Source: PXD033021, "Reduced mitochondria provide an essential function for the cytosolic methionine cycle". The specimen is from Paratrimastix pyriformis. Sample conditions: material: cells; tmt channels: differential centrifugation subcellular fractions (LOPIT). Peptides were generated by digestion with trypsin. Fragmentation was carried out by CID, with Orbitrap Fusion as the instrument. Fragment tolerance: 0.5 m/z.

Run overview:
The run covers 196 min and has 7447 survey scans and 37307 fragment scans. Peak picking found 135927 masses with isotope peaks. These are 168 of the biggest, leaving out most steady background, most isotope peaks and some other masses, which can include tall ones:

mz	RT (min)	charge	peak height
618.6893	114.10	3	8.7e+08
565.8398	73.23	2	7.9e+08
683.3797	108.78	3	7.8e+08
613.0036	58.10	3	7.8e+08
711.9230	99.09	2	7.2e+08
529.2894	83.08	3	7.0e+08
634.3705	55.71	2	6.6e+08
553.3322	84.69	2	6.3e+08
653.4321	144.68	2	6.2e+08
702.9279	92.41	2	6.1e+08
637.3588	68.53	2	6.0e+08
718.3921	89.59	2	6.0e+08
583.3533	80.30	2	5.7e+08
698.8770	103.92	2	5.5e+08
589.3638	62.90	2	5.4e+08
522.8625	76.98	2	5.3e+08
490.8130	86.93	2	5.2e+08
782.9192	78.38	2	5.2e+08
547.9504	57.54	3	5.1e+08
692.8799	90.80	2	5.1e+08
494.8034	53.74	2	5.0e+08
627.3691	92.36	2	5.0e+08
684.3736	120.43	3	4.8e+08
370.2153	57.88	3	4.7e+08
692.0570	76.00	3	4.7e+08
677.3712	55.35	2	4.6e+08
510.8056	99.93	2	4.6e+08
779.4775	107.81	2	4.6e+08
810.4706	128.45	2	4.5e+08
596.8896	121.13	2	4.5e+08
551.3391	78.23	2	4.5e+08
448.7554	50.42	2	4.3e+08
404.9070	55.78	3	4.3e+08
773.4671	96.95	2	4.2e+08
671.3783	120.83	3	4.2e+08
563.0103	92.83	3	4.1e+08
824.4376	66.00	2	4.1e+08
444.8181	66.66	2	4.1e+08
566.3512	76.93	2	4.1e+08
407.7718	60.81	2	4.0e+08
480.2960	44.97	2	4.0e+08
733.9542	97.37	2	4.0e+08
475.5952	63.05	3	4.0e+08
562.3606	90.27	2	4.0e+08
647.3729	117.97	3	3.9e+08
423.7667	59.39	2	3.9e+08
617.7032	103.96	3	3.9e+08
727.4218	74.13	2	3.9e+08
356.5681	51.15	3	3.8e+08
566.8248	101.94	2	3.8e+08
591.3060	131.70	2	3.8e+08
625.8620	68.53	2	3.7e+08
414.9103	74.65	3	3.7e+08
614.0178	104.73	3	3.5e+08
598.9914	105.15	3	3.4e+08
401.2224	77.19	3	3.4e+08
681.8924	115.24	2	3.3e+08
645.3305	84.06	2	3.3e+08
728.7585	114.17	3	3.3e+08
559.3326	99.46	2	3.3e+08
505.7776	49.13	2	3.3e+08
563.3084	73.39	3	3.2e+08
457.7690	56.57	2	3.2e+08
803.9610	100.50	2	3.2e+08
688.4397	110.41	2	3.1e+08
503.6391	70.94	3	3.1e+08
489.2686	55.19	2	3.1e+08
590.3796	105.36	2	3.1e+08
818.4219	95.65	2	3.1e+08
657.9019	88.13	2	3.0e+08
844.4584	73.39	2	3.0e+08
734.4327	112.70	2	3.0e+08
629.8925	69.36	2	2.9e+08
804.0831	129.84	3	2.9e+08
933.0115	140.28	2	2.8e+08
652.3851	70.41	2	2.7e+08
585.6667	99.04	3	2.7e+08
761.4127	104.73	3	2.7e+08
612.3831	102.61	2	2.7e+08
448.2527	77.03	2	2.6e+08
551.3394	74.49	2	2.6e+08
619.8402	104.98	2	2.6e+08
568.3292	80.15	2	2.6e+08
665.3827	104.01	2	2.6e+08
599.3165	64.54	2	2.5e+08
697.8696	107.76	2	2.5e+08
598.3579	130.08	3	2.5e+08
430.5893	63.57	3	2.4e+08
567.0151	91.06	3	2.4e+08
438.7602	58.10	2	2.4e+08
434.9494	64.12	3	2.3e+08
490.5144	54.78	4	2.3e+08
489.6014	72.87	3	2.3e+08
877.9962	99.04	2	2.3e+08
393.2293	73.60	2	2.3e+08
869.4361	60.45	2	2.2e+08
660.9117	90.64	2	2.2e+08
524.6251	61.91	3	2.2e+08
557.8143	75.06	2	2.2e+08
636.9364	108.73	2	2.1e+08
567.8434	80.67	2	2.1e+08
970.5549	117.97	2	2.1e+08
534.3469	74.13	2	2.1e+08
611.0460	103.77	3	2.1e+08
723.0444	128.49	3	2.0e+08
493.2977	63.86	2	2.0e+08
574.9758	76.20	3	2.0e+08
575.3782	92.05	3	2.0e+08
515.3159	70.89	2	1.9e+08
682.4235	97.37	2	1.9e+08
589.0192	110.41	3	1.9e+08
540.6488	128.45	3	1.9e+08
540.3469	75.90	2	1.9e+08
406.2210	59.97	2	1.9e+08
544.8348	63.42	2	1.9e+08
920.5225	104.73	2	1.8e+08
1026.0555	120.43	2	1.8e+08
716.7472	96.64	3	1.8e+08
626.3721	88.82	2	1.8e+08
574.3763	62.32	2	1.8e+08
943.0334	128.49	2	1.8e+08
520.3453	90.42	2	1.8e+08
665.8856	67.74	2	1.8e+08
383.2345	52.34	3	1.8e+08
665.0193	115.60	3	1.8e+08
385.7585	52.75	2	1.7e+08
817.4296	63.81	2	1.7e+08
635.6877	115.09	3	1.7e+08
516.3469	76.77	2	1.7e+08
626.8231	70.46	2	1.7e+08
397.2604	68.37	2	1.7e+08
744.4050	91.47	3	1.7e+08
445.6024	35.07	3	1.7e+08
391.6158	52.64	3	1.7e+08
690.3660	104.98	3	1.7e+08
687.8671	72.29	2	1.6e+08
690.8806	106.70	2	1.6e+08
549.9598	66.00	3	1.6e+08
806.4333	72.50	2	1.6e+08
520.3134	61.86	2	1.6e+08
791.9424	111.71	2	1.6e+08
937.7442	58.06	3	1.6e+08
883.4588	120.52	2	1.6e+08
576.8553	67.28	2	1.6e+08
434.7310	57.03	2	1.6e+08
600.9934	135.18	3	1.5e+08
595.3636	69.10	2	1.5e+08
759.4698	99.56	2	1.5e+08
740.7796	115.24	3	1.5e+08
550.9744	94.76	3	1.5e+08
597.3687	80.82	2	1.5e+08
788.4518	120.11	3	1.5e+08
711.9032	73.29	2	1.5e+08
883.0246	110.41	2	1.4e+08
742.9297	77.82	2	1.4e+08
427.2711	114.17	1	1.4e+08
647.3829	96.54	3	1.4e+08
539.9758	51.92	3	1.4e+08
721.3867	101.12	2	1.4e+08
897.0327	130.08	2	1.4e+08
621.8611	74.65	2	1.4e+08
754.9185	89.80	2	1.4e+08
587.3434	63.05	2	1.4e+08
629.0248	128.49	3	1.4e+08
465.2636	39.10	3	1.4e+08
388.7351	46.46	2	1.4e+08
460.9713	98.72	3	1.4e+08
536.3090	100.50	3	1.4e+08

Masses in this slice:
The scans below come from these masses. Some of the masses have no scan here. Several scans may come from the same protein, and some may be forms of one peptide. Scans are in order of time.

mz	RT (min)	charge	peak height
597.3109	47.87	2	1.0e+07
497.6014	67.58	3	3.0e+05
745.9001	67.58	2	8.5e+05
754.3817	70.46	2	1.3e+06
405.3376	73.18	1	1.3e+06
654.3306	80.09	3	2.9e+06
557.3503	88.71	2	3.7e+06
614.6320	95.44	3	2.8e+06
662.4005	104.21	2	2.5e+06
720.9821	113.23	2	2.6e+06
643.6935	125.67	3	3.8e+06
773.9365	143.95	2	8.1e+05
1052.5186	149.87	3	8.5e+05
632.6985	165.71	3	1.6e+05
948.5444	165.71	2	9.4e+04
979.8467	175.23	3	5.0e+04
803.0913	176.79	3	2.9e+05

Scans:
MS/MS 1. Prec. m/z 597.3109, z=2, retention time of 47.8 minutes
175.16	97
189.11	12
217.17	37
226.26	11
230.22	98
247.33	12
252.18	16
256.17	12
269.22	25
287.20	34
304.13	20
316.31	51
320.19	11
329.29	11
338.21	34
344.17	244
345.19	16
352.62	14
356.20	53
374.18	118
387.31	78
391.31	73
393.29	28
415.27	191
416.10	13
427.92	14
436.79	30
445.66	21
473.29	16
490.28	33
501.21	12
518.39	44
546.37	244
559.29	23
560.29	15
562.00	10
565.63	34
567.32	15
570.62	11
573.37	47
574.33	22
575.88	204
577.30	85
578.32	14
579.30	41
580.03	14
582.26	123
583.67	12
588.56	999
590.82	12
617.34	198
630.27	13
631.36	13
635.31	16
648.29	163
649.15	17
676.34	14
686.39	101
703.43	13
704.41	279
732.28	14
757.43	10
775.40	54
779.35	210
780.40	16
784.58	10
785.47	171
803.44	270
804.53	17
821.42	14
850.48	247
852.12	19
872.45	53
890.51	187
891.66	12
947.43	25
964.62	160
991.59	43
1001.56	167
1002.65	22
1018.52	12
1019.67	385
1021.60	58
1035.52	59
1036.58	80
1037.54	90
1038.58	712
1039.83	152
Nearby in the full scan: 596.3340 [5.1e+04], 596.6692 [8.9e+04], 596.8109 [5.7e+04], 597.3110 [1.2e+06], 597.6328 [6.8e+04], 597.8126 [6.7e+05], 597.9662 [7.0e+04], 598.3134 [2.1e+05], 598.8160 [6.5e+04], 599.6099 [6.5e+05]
Fragment assignments: y1 +R 175.16; y2 +E 304.13; y3 +S 391.31; y4 +V 490.28; y5 +S 577.30; y6 +A 648.29; y7 +M 779.35; y8 +A 850.48; b1 +[TMT6plex]-N 344.17; b2 +A 415.27; b3 +M 546.37; b4 +A 617.34; b5 +S 704.41; b6 +V 803.44; b7 +S 890.51; b8 +E 1019.67; y2-NH3 287.20; y3-NH3 374.18; y5-H2O 559.29; b5-H2O 686.39; b6-H2O 785.47; b7-H2O 872.45; b8-H2O 1001.56; a1 316.31; a2 387.31; a3 518.39; a6 775.40; a8 991.59; p-H2O++ 588.56; b2 M+1 416.10; y5 M+1 578.32; y6 M+1 649.15; y7 M+1 780.40; b6 M+1 804.53; b7 M+1 891.66; b8-H2O M+1 1002.65
Best match: [TMT6plex]-NAMASVSER
Posterior probability: 99%

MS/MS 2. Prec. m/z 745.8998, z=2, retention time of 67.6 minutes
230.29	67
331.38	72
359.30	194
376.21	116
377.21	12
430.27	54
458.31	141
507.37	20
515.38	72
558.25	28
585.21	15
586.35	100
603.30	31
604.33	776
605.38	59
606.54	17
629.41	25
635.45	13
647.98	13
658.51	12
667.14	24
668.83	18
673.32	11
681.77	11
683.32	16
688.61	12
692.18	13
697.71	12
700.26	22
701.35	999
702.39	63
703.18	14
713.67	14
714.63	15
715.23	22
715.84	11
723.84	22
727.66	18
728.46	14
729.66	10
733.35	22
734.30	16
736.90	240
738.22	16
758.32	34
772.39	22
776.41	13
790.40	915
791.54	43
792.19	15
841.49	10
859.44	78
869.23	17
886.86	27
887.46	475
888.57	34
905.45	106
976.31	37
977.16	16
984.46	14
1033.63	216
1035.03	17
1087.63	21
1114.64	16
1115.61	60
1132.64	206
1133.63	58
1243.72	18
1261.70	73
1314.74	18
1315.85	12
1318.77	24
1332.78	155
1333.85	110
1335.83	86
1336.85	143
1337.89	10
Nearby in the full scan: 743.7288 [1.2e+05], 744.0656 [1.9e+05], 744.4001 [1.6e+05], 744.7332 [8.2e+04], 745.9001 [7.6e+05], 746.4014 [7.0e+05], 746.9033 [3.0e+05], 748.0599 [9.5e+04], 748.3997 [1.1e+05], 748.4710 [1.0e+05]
Fragment assignments: y1 +K[TMT6plex] 376.21; y2 +M 507.37; y3 +P 604.33; y4 +E 733.35; y5 +G 790.40; y6 +D 905.45; y8 +GA 1033.63; y9 +V 1132.64; b1 +[TMT6plex]-E 359.30; b2 +V 458.31; b3 +G 515.38; b4 +A 586.35; b5 +D 701.35; b6 +G 758.32; b7 +E 887.46; y5-H2O 772.39; a1 331.38; a2 430.27; a7 859.44; a9 1087.63; p-H2O++ 736.90; y1 M+1 377.21; y3 M+1 605.38; b5 M+1 702.39; y5 M+1 791.54; y9 M+1 1133.63
Best match: [TMT6plex]-EVGADGEPMK[TMT6plex]
Posterior probability: 99%

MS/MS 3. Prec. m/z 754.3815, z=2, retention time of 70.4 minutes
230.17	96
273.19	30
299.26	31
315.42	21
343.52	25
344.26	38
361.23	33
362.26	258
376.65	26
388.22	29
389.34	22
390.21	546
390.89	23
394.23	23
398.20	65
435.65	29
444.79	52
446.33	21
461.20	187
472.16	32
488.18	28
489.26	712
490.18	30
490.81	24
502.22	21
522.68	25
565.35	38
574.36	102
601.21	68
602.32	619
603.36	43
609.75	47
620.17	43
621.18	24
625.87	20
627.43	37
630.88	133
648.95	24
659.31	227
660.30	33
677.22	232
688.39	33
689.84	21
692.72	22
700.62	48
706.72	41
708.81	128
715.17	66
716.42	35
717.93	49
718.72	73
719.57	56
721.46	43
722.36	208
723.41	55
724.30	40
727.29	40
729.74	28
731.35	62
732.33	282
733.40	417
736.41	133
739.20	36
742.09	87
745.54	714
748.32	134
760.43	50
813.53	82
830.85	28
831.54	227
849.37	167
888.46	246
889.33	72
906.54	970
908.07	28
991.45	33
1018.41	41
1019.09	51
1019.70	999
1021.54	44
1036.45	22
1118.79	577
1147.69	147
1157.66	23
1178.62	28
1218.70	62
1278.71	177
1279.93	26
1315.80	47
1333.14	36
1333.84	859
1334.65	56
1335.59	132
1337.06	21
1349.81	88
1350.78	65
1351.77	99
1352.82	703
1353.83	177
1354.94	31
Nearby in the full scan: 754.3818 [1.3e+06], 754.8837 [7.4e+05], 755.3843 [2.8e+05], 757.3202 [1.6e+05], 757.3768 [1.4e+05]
Fragment assignments: y3 +ADR 361.23; y5 +MQ 620.17; y6 +G 677.22; y7 +A 748.32; y8 +T 849.37; y9 +G 906.54; y10 +I 1019.70; y11 +V 1118.79; b1 +[TMT6plex]-C[Carbamidomethyl] 390.21; b3 +VI 602.32; b4 +G 659.31; b5 +T 760.43; b6 +A 831.54; b7 +G 888.46; b9 +MQ 1147.69; b10 +A 1218.70; b11 +D 1333.84; y2-NH3 273.19; y3-NH3 344.26; y7-NH3 731.35; b6-H2O 813.53; a1 362.26; a2 461.20; a3 574.36; a5 732.33; y4 or b2 489.26; p-H2O++ 745.54; b11 M+1 1334.65
Best match: [TMT6plex]-C[Carbamidomethyl]VIGTAGMQADR
Posterior probability: 99%

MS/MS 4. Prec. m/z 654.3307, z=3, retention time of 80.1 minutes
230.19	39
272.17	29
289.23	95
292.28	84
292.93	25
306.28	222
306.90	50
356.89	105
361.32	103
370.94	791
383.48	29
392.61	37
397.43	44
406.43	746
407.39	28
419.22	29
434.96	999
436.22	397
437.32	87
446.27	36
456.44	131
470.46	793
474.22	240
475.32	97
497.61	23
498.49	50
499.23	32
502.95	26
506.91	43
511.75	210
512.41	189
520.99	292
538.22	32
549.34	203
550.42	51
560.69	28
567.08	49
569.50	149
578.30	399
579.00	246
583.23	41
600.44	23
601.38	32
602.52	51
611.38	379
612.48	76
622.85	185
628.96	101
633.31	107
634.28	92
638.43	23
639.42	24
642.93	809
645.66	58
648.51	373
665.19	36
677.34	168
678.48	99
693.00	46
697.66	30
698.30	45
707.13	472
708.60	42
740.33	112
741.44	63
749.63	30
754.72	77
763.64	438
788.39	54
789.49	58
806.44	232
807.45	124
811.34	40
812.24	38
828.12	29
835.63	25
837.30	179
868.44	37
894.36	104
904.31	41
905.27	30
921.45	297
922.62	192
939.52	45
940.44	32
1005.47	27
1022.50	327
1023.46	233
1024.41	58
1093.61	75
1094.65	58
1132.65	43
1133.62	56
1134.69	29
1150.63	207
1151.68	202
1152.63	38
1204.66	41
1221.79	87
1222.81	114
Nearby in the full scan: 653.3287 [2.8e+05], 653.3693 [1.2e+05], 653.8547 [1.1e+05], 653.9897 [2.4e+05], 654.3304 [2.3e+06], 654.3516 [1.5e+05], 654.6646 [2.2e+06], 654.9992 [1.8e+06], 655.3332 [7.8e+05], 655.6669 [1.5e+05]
Fragment assignments: y2 +NR 289.23; y3 +F 436.22; y4 +L 549.34; y5 +Q 677.34; y6 +E 806.44; y7 +D 921.45; y8 +T 1022.50; y9 +A 1093.61; y10 +G 1150.63; b1 +[TMT6plex]-M 361.32; b2 +I 474.22; b3++ +H 306.28; b4 +E 740.33; b4++ 370.94; b5++ +A 406.43; b6 +G 868.44; b6++ 434.96; b7 +A 939.52; b7++ 470.46; b8++ +T 520.99; b9++ +D 578.30; b10++ +E 642.93; b11++ +Q 707.13; b12++ +L 763.64; b13++ +F 837.30; b14++ +N 894.36; y2-NH3 272.17; y3-NH3 419.22; y6-H2O 788.39; b9-H2O++ 569.50; a2 446.27; y8++ or b8-H2O++ 511.75; b3 or y11++ 611.38; p-H2O+++ 648.51; y3 M+1 437.32; b2 M+1 475.32; y4 M+1 550.42; b4 M+1 741.44; y6 M+1 807.45; y7 M+1 922.62; b7 M+1 940.44; y8 M+1 1023.46; y9 M+1 1094.65
Best match: [TMT6plex]-MIHEAGATDEQLFNR
Posterior probability: 99%

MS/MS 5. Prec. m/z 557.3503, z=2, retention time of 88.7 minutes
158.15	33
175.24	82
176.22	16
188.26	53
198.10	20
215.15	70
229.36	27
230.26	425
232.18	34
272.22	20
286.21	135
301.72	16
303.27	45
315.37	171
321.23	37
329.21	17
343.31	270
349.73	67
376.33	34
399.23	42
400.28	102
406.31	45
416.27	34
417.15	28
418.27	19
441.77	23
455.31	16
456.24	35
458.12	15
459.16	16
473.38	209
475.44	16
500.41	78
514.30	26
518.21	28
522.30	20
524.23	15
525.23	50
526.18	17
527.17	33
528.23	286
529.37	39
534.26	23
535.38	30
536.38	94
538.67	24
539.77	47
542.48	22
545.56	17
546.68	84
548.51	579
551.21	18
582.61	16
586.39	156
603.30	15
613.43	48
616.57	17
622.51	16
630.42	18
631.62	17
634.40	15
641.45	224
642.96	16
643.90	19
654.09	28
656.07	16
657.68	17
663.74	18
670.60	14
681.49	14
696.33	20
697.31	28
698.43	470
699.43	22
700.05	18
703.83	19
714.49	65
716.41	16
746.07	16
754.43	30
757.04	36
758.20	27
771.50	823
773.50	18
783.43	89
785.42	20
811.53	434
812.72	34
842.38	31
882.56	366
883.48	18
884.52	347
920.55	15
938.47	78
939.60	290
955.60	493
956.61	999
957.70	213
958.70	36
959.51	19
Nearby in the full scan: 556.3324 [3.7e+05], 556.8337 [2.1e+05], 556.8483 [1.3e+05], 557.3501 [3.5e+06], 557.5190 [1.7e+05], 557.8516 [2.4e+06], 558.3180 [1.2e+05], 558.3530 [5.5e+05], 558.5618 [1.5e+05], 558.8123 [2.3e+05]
Fragment assignments: y1 +R 175.24; y2 +G 232.18; y3 +A 303.27; y4 +L 416.27; y5 +G 473.38; y6 +L 586.39; y7 +Q 714.49; y8 +G 771.50; b1 +[TMT6plex]-L 343.31; b2 +G 400.28; b3 +Q 528.23; b4 +L 641.45; b5 +G 698.43; b6 +L 811.53; b7 +A 882.56; b8 +G 939.60; y1-NH3 158.15; y2-NH3 215.15; y3-NH3 286.21; y4-NH3 399.23; y5-NH3 456.24; y8-NH3 754.43; a1 315.37; a3 500.41; a4 613.43; p-H2O++ 548.51; b3 M+1 529.37; b5 M+1 699.43; b6 M+1 812.72; b7 M+1 883.48
Best match: [TMT6plex]-LGQLGLAGR
Posterior probability: 99%

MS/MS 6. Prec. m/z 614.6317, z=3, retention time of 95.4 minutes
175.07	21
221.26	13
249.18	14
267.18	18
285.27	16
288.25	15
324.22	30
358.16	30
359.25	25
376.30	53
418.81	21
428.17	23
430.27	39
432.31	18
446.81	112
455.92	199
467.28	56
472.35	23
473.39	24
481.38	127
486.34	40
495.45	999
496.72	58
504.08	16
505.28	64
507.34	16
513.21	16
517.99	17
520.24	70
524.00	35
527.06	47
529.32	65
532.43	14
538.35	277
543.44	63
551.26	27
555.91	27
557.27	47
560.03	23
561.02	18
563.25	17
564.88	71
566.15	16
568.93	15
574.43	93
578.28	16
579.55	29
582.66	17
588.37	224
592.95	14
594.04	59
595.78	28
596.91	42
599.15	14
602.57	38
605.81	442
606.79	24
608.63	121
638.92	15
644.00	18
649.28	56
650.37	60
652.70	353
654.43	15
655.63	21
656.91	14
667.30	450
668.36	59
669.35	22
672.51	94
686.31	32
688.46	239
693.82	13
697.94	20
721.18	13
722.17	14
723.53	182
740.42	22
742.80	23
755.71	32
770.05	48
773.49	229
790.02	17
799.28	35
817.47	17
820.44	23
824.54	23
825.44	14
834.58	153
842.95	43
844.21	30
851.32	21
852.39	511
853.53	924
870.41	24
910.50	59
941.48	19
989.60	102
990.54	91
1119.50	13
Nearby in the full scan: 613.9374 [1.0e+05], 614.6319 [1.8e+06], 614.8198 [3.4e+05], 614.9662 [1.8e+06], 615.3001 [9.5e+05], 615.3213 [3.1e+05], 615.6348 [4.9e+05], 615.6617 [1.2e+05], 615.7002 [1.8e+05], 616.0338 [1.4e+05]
Fragment assignments: y1 +R 175.07; y3 +YE 467.28; y4 +A 538.35; y5 +E 667.30; y6 +W 853.53; y10+++ 446.81; b1 +[TMT6plex]-Q 358.16; b2 +F 505.28; b4 +FA 723.53; b5 +E 852.39; b6 +H 989.60; b6++ 495.45; b7++ +W 588.37; b9++ +EA 688.46; b10++ +Y 770.05; y5-NH3 650.37; b8++ or b3 652.70; b11++ or b5-H2O 834.58; p-H2O+++ 608.63; y5 M+1 668.36
Best match: [TMT6plex]-QFFAEHWEAYER
Posterior probability: 99%

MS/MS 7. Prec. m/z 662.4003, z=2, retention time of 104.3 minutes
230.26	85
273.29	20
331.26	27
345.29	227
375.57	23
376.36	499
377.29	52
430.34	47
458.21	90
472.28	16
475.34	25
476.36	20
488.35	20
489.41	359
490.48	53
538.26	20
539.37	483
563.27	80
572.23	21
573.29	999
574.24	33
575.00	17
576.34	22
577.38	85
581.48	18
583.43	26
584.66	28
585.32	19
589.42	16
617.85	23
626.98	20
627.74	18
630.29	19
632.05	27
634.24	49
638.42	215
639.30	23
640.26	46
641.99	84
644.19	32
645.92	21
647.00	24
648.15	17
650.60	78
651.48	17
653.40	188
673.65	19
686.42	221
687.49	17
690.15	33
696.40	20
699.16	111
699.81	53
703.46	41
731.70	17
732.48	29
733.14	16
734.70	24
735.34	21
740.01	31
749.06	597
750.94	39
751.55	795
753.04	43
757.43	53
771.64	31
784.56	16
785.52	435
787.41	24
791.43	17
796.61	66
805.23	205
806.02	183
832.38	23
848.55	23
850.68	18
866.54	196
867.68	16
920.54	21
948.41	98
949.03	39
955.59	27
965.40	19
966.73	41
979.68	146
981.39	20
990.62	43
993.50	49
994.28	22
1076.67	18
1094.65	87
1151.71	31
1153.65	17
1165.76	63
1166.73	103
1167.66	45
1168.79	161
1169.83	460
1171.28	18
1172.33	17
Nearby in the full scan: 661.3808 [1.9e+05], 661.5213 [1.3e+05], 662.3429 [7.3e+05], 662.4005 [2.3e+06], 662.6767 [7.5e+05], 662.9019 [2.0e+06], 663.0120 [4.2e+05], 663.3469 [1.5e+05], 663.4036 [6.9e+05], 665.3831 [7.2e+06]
Fragment assignments: y1 +K[TMT6plex] 376.36; y2 +Y 539.37; y3 +V 638.42; y4 +L 751.55; y5 +D 866.54; y6 +L 979.68; b1 +[TMT6plex]-D 345.29; b2 +L 458.21; b3 +D 573.29; b4 +L 686.42; b5 +V 785.52; b6 +Y 948.41; y5-H2O 848.55; a2 430.34; a6 920.54; p-H2O++ 653.40; y1 M+1 377.29; b3 M+1 574.24; y3 M+1 639.30; b4 M+1 687.49; y5 M+1 867.68
Best match: [TMT6plex]-DLDLVYK[TMT6plex]
Posterior probability: 99%

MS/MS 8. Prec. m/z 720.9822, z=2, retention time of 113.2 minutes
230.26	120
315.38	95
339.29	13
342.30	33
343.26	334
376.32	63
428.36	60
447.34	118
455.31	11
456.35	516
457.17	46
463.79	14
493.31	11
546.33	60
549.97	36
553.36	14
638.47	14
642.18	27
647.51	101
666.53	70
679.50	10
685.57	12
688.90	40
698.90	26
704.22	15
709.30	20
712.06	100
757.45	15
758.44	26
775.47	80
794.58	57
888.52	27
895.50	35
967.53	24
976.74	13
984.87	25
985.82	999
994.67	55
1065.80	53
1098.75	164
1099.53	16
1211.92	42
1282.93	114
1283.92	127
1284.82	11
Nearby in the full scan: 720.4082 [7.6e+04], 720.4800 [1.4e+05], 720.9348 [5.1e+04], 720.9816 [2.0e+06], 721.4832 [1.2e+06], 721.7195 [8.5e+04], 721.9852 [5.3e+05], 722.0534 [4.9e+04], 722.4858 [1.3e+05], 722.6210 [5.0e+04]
Fragment assignments: y1 +K[TMT6plex] 376.32; y2 +A 447.34; y3 +V 546.33; y4 +T 647.51; y5 +Q 775.47; y6 +I 888.52; y7 +P 985.82; y8 +L 1098.75; y8++ 549.97; b1 +[TMT6plex]-L 343.26; b2 +L 456.35; b4 +PI 666.53; b5 +Q 794.58; b6 +T 895.50; b7 +V 994.67; b8 +A 1065.80; y5-NH3 758.44; y7-H2O 967.53; a2 428.36; a1 or y4-H2O++ 315.38; p-H2O++ 712.06; b2 M+1 457.17
Best match: [TMT6plex]-LLPIQTVAK[TMT6plex]
Posterior probability: 99%

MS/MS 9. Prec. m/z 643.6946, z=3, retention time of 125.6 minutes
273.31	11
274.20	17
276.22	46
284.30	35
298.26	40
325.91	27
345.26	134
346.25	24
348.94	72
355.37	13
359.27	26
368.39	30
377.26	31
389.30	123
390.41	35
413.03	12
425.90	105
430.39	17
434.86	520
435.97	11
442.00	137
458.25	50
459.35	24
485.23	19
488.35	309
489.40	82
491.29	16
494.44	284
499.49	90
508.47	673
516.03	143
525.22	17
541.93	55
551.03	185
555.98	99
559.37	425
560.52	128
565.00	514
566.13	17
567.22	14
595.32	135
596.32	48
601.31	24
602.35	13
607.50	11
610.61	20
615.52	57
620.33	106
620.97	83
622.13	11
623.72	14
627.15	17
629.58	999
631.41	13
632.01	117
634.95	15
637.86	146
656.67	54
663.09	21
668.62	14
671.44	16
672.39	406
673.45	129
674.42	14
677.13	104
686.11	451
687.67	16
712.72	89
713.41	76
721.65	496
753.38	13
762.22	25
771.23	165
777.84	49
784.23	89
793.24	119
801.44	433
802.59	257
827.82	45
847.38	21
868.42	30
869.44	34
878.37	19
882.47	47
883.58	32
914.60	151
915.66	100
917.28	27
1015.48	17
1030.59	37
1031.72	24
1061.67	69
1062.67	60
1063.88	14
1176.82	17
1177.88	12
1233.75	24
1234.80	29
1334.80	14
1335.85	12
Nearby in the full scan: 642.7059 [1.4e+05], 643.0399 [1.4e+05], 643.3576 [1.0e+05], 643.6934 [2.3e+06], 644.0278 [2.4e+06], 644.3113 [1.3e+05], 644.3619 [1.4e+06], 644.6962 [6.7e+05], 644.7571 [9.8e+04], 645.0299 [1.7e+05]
Fragment assignments: y2 +TR 276.22; y3 +I 389.30; y4 +V 488.35; y5 +A 559.37; y6 +I 672.39; y7 +E 801.44; y8 +L 914.60; y9 +F 1061.67; y11 +GD 1233.75; y12 +T 1334.80; y14++ +IH 793.24; b1 +[TMT6plex]-D 345.26; b2 +I 458.25; b3 +H 595.32; b3++ 298.26; b5++ +TG 377.26; b6 +D 868.42; b6++ 434.86; b7 +F 1015.48; b7++ 508.47; b8++ +L 565.00; b9++ +E 629.58; b10++ +I 686.11; b11++ +A 721.65; b12++ +V 771.23; b6-H2O++ 425.90; b7-H2O++ 499.49; b8-H2O++ 555.98; b9-H2O++ 620.33; b10-H2O++ 677.13; p-H2O+++ 637.86; y3 M+1 390.41; y4 M+1 489.40; y5 M+1 560.52; b3 M+1 596.32; y6 M+1 673.45; y7 M+1 802.59; y8 M+1 915.66; y12 M+1 1335.85
Best match: [TMT6plex]-DIHTGDFLEIAVITR
Posterior probability: 99%

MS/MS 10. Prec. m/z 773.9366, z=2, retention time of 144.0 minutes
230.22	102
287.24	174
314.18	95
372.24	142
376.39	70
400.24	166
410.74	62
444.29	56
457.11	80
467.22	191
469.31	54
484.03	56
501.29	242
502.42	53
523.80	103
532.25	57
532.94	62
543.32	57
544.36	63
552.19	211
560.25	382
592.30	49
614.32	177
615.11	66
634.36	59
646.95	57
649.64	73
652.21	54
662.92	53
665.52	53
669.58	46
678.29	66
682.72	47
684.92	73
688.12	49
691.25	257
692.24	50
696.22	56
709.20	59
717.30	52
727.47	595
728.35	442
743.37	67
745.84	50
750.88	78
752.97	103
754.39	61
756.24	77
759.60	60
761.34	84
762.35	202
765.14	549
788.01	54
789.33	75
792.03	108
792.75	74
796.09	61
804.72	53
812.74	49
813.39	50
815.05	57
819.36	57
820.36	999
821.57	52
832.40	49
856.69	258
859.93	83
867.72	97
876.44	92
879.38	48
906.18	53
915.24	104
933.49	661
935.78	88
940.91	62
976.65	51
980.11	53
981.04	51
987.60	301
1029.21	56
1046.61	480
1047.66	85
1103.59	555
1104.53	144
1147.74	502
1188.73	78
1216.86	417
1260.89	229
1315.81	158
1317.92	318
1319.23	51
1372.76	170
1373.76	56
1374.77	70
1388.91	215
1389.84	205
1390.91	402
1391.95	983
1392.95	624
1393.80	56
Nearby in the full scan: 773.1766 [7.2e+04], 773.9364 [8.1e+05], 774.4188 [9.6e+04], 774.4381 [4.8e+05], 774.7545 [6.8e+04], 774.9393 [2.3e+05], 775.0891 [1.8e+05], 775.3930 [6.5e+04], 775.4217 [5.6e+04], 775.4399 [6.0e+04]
Fragment assignments: y4 444.29; y5 +G 501.29; y6 +L 614.32; y7 +L 727.47; y8 +E 856.69; y9 +M 987.60; y10 +C[Carbamidomethyl] 1147.74; y11 +L 1260.89; b1 +[TMT6plex]-G 287.24; b2 +L 400.24; b3 +C[Carbamidomethyl] 560.25; b4 +M 691.25; b5 +E 820.36; b6 +L 933.49; b7 +L 1046.61; b8 +G 1103.59; b9 +L 1216.86; b10 +V 1315.81; b11 +G 1372.76; y3-NH3 314.18; a2 372.24; a3 532.25; a9 1188.73; p-H2O++ 765.14; y5 M+1 502.42; b4 M+1 692.24; b7 M+1 1047.66; b8 M+1 1104.53; b11 M+1 1373.76
Best match: [TMT6plex]-GLC[Carbamidomethyl]MELLGLVGR
Posterior probability: 99%

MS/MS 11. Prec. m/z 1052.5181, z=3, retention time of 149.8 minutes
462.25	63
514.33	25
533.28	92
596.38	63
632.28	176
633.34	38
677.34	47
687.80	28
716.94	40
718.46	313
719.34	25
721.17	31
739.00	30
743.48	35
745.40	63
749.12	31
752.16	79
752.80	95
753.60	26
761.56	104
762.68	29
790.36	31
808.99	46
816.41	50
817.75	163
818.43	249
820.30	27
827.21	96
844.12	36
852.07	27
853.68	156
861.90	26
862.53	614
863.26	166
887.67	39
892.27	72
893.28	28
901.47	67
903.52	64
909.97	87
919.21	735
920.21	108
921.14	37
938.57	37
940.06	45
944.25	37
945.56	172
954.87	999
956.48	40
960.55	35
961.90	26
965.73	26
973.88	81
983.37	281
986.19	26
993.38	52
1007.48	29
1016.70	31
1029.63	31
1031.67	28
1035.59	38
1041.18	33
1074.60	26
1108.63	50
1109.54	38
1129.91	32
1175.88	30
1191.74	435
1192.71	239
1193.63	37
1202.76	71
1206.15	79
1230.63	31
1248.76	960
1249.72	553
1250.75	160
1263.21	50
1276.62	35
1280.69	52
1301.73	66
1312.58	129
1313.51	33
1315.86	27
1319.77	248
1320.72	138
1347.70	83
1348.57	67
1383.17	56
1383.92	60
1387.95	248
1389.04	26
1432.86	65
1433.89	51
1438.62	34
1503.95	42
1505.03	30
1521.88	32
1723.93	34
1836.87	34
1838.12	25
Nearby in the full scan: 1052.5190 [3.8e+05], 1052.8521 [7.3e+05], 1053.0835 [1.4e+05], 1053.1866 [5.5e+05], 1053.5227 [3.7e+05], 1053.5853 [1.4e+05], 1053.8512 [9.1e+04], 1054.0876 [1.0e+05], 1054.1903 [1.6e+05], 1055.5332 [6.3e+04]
Fragment assignments: y4 462.25; y5 +A 533.28; y7 +IV 745.40; y8 +A 816.41; y11 +PDY 1191.74; y12 +G 1248.76; y13 +A 1319.77; y14 +I 1432.86; y14++ 716.94; y15 +A 1503.95; y15++ 752.80; y16++ +L 808.99; y19++ +GTT 938.57; b7 1108.63; b9 +N[Deamidated]G 1280.69; b11 +GT 1438.62; b13++ +TL 827.21; b14 +A 1723.93; b14++ 862.53; b15 +I 1836.87; b15++ 919.21; b16++ +A 954.87; b17++ +G 983.37; b18++ +P 1031.67; b23++ 1312.58; b24++ +A 1347.70; y12-H2O 1230.63; y13-H2O 1301.73; b14-H2O++ 853.68; b16-H2O++ 945.56; b17-H2O++ 973.88; b3 or y6 632.28; y18++ or b15-H2O++ 909.97; b7 M+1 1109.54; y11 M+1 1192.71; y12 M+1 1249.72; y13 M+1 1320.72; y14 M+1 1433.89; y15 M+1 1505.03
Best match: [TMT6plex]-EWSPYTDN[Deamidated]GGTTLAIAGPDYAIVAADTR
Posterior probability: 90%

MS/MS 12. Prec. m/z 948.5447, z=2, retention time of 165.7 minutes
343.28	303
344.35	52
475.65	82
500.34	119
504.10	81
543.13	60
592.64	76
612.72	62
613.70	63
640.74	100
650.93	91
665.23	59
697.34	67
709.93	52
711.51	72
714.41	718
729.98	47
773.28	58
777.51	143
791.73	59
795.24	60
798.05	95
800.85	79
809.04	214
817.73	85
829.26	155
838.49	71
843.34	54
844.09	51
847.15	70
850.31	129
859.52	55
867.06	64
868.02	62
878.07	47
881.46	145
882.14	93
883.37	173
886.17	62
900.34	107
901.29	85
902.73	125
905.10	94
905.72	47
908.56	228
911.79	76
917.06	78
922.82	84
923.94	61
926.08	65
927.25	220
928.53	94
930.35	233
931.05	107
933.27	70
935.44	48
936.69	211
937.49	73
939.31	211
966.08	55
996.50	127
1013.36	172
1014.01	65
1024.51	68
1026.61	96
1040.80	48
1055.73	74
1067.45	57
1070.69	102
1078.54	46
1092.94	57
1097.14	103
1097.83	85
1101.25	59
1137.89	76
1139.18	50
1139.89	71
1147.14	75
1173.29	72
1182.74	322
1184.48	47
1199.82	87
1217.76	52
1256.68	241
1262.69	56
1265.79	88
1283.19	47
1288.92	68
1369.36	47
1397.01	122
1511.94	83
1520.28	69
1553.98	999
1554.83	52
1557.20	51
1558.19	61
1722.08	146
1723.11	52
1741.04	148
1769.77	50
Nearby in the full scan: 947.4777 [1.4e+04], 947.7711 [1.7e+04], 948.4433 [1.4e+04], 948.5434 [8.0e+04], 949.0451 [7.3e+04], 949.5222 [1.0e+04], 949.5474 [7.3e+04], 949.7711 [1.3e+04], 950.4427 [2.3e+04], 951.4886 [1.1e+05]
Fragment assignments: y4 500.34; y6 +TL 714.41; y7 +D 829.26; y8 +A 900.34; y9 +I 1013.36; y10 +W 1199.82; y11 +G 1256.68; y14 +PSL 1553.98; y14++ 777.51; b1 +[TMT6plex]-L 343.28; b9 1182.74; b11 +TL 1397.01; b14 +PLD 1722.08; b10-H2O 1265.79; b6 or y8-NH3 883.37; b7 or y9-NH3 996.50; p-H2O++ 939.31; y14 M+1 1554.83; b14 M+1 1723.11
Best match: [TMT6plex]-LPSLGWIADTLPLDR
Posterior probability: 99%

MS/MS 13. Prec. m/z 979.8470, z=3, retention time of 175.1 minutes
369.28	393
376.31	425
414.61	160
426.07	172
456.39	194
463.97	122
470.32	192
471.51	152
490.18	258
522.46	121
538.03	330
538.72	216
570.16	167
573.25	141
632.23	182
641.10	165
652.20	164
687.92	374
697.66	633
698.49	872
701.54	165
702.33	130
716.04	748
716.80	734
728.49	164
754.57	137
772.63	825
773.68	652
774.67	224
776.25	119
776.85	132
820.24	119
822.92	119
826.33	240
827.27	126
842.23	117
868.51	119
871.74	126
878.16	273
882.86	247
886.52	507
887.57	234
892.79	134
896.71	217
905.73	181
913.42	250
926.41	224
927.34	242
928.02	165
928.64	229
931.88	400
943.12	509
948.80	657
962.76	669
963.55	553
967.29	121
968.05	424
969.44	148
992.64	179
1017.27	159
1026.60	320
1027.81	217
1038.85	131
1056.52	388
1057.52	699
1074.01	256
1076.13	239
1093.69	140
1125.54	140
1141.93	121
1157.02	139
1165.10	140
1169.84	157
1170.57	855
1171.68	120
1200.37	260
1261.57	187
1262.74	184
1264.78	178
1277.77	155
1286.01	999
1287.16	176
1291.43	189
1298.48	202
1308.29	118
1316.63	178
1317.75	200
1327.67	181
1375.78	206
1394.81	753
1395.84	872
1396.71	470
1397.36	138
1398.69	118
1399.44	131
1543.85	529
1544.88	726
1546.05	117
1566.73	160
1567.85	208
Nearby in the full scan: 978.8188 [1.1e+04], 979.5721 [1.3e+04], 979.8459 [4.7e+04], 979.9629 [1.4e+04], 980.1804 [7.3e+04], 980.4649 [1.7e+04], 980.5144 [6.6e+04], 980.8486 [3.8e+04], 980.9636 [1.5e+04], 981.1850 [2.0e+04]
Fragment assignments: y3 +PPR 369.28; y4 +T 470.32; y6 +VQ 697.66; y7 +E 826.33; y10 +ADI 1125.54; y13 +PDG 1394.81; y14++ +L 754.57; b2 +[TMT6plex]-EM 490.18; b13 1543.85; b13++ 772.63; b19++ 1056.52; b21++ +EV 1170.57; y7 M+1 827.27
Best match: [TMT6plex]-EMPLGAVFADLGLPDGADIEVQTPPR
Posterior probability: 90%

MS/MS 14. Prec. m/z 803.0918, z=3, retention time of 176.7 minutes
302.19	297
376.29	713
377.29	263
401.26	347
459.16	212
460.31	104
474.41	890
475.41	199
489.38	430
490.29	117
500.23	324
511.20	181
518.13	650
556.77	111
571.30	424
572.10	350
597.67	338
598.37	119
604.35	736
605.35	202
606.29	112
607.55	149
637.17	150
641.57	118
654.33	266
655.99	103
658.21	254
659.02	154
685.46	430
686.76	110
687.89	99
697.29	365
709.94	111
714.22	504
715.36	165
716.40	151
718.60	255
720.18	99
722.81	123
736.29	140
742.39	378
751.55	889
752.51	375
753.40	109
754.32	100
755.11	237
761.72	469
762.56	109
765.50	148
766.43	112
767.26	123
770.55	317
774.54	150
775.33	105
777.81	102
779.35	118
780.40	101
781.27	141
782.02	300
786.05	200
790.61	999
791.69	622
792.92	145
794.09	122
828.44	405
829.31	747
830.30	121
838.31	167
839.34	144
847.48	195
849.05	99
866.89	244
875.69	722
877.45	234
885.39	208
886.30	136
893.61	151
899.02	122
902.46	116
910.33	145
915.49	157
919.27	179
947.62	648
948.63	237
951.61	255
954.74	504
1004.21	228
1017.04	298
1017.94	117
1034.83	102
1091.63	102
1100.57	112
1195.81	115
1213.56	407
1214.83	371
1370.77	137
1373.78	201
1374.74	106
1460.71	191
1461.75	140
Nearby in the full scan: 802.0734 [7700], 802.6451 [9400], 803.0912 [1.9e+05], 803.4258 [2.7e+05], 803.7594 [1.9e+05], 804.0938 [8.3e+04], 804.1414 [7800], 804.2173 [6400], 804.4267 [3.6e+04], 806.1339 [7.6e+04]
Fragment assignments: y1 +K[TMT6plex] 376.29; y2 +L 489.38; y3 +D 604.35; y4 +F 751.55; y6 +PV 947.62; y6++ 474.41; y10++ 718.60; y11++ +S 761.72; y12++ +G 790.61; y14++ +GL 875.69; y15++ +S 919.27; y16++ +A 954.74; y17++ +V 1004.21; b2 +[Acetyl]-MQ 302.19; b3 +V 401.26; b4 +V 500.23; b5 +A 571.30; b8 +SGL 828.44; b9 +G 885.39; b11 +SQ 1100.57; b12 +I 1213.56; b12++ 607.55; b14 +C[Carbamidomethyl]S 1460.71; b15++ +P 779.35; b16++ +V 829.31; b17++ +F 902.46; b15-H2O++ 770.55; b17-H2O++ 893.61; y1 M+1 377.29; y2 M+1 490.29; y3 M+1 605.35; y4 M+1 752.51; b9 M+1 886.30; y6 M+1 948.63; b14 M+1 1461.75
Best match: [Acetyl]-MQVVASGLGSQIC[Carbamidomethyl]SPVFDLK[TMT6plex]
Posterior probability: 99%

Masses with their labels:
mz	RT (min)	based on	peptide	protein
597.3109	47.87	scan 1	[TMT6plex]-NAMASVSER	Proteasome subunit beta (A0ABQ8U765)
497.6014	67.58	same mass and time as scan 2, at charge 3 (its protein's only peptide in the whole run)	[TMT6plex]-EVGADGEPMK[TMT6plex]	Uncharacterized protein (A0ABQ8UGC8) (rests on one peptide)
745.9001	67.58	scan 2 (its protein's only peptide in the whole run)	[TMT6plex]-EVGADGEPMK[TMT6plex]	Uncharacterized protein (A0ABQ8UGC8) (rests on one peptide)
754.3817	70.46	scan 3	[TMT6plex]-C[Carbamidomethyl]VIGTAGMQADR	Proteasome subunit beta (A0ABQ8U765)
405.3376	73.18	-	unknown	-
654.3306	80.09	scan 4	[TMT6plex]-MIHEAGATDEQLFNR	formate--tetrahydrofolate ligase (A0ABQ8ULD5)
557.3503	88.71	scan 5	[TMT6plex]-LGQLGLAGR	formate--tetrahydrofolate ligase (A0ABQ8ULD5)
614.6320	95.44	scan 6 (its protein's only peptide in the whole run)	[TMT6plex]-QFFAEHWEAYER	Transmembrane protein (A0ABQ8UPY5) (rests on one peptide)
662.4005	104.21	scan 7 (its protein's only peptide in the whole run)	[TMT6plex]-DLDLVYK[TMT6plex]	Bud site selection protein 20 (A0ABQ8UG92) (rests on one peptide)
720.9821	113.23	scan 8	[TMT6plex]-LLPIQTVAK[TMT6plex]	formate--tetrahydrofolate ligase (A0ABQ8ULD5)
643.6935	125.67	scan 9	[TMT6plex]-DIHTGDFLEIAVITR	Proteasome subunit beta (A0ABQ8U765)
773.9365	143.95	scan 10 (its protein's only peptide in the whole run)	[TMT6plex]-GLC[Carbamidomethyl]MELLGLVGR	RluA family pseudouridine synthase (A0ABQ8UJQ1) (rests on one peptide)
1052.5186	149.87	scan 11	[TMT6plex]-EWSPYTDN[Deamidated]GGTTLAIAGPDYAIVAADTR	Proteasome subunit beta (A0ABQ8U765)
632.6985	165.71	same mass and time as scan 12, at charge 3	[TMT6plex]-LPSLGWIADTLPLDR	Ubiquitin protein ligase (A0ABQ8UQQ8)
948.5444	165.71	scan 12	[TMT6plex]-LPSLGWIADTLPLDR	Ubiquitin protein ligase (A0ABQ8UQQ8)
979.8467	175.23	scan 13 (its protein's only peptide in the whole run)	[TMT6plex]-EMPLGAVFADLGLPDGADIEVQTPPR	ZZ-type domain-containing protein (A0ABQ8UQT6) (rests on one peptide)
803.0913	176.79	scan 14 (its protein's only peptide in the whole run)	[Acetyl]-MQVVASGLGSQIC[Carbamidomethyl]SPVFDLK[TMT6plex]	Lactonase drp35 (A0ABQ8UNK1) (rests on one peptide)

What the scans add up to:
- Scans 1, 3, 9 and 11: 4 peptides of Proteasome subunit beta (PAPYR_9917, A0ABQ8U765). These scans cover residues 15-42, 64-75 and 190-213 of its 234 residues.
- Scans 4, 5 and 8: 3 peptides of formate--tetrahydrofolate ligase (PAPYR_5119, A0ABQ8ULD5). These scans cover residues 26-34, 162-176 and 192-200 of its 684 residues.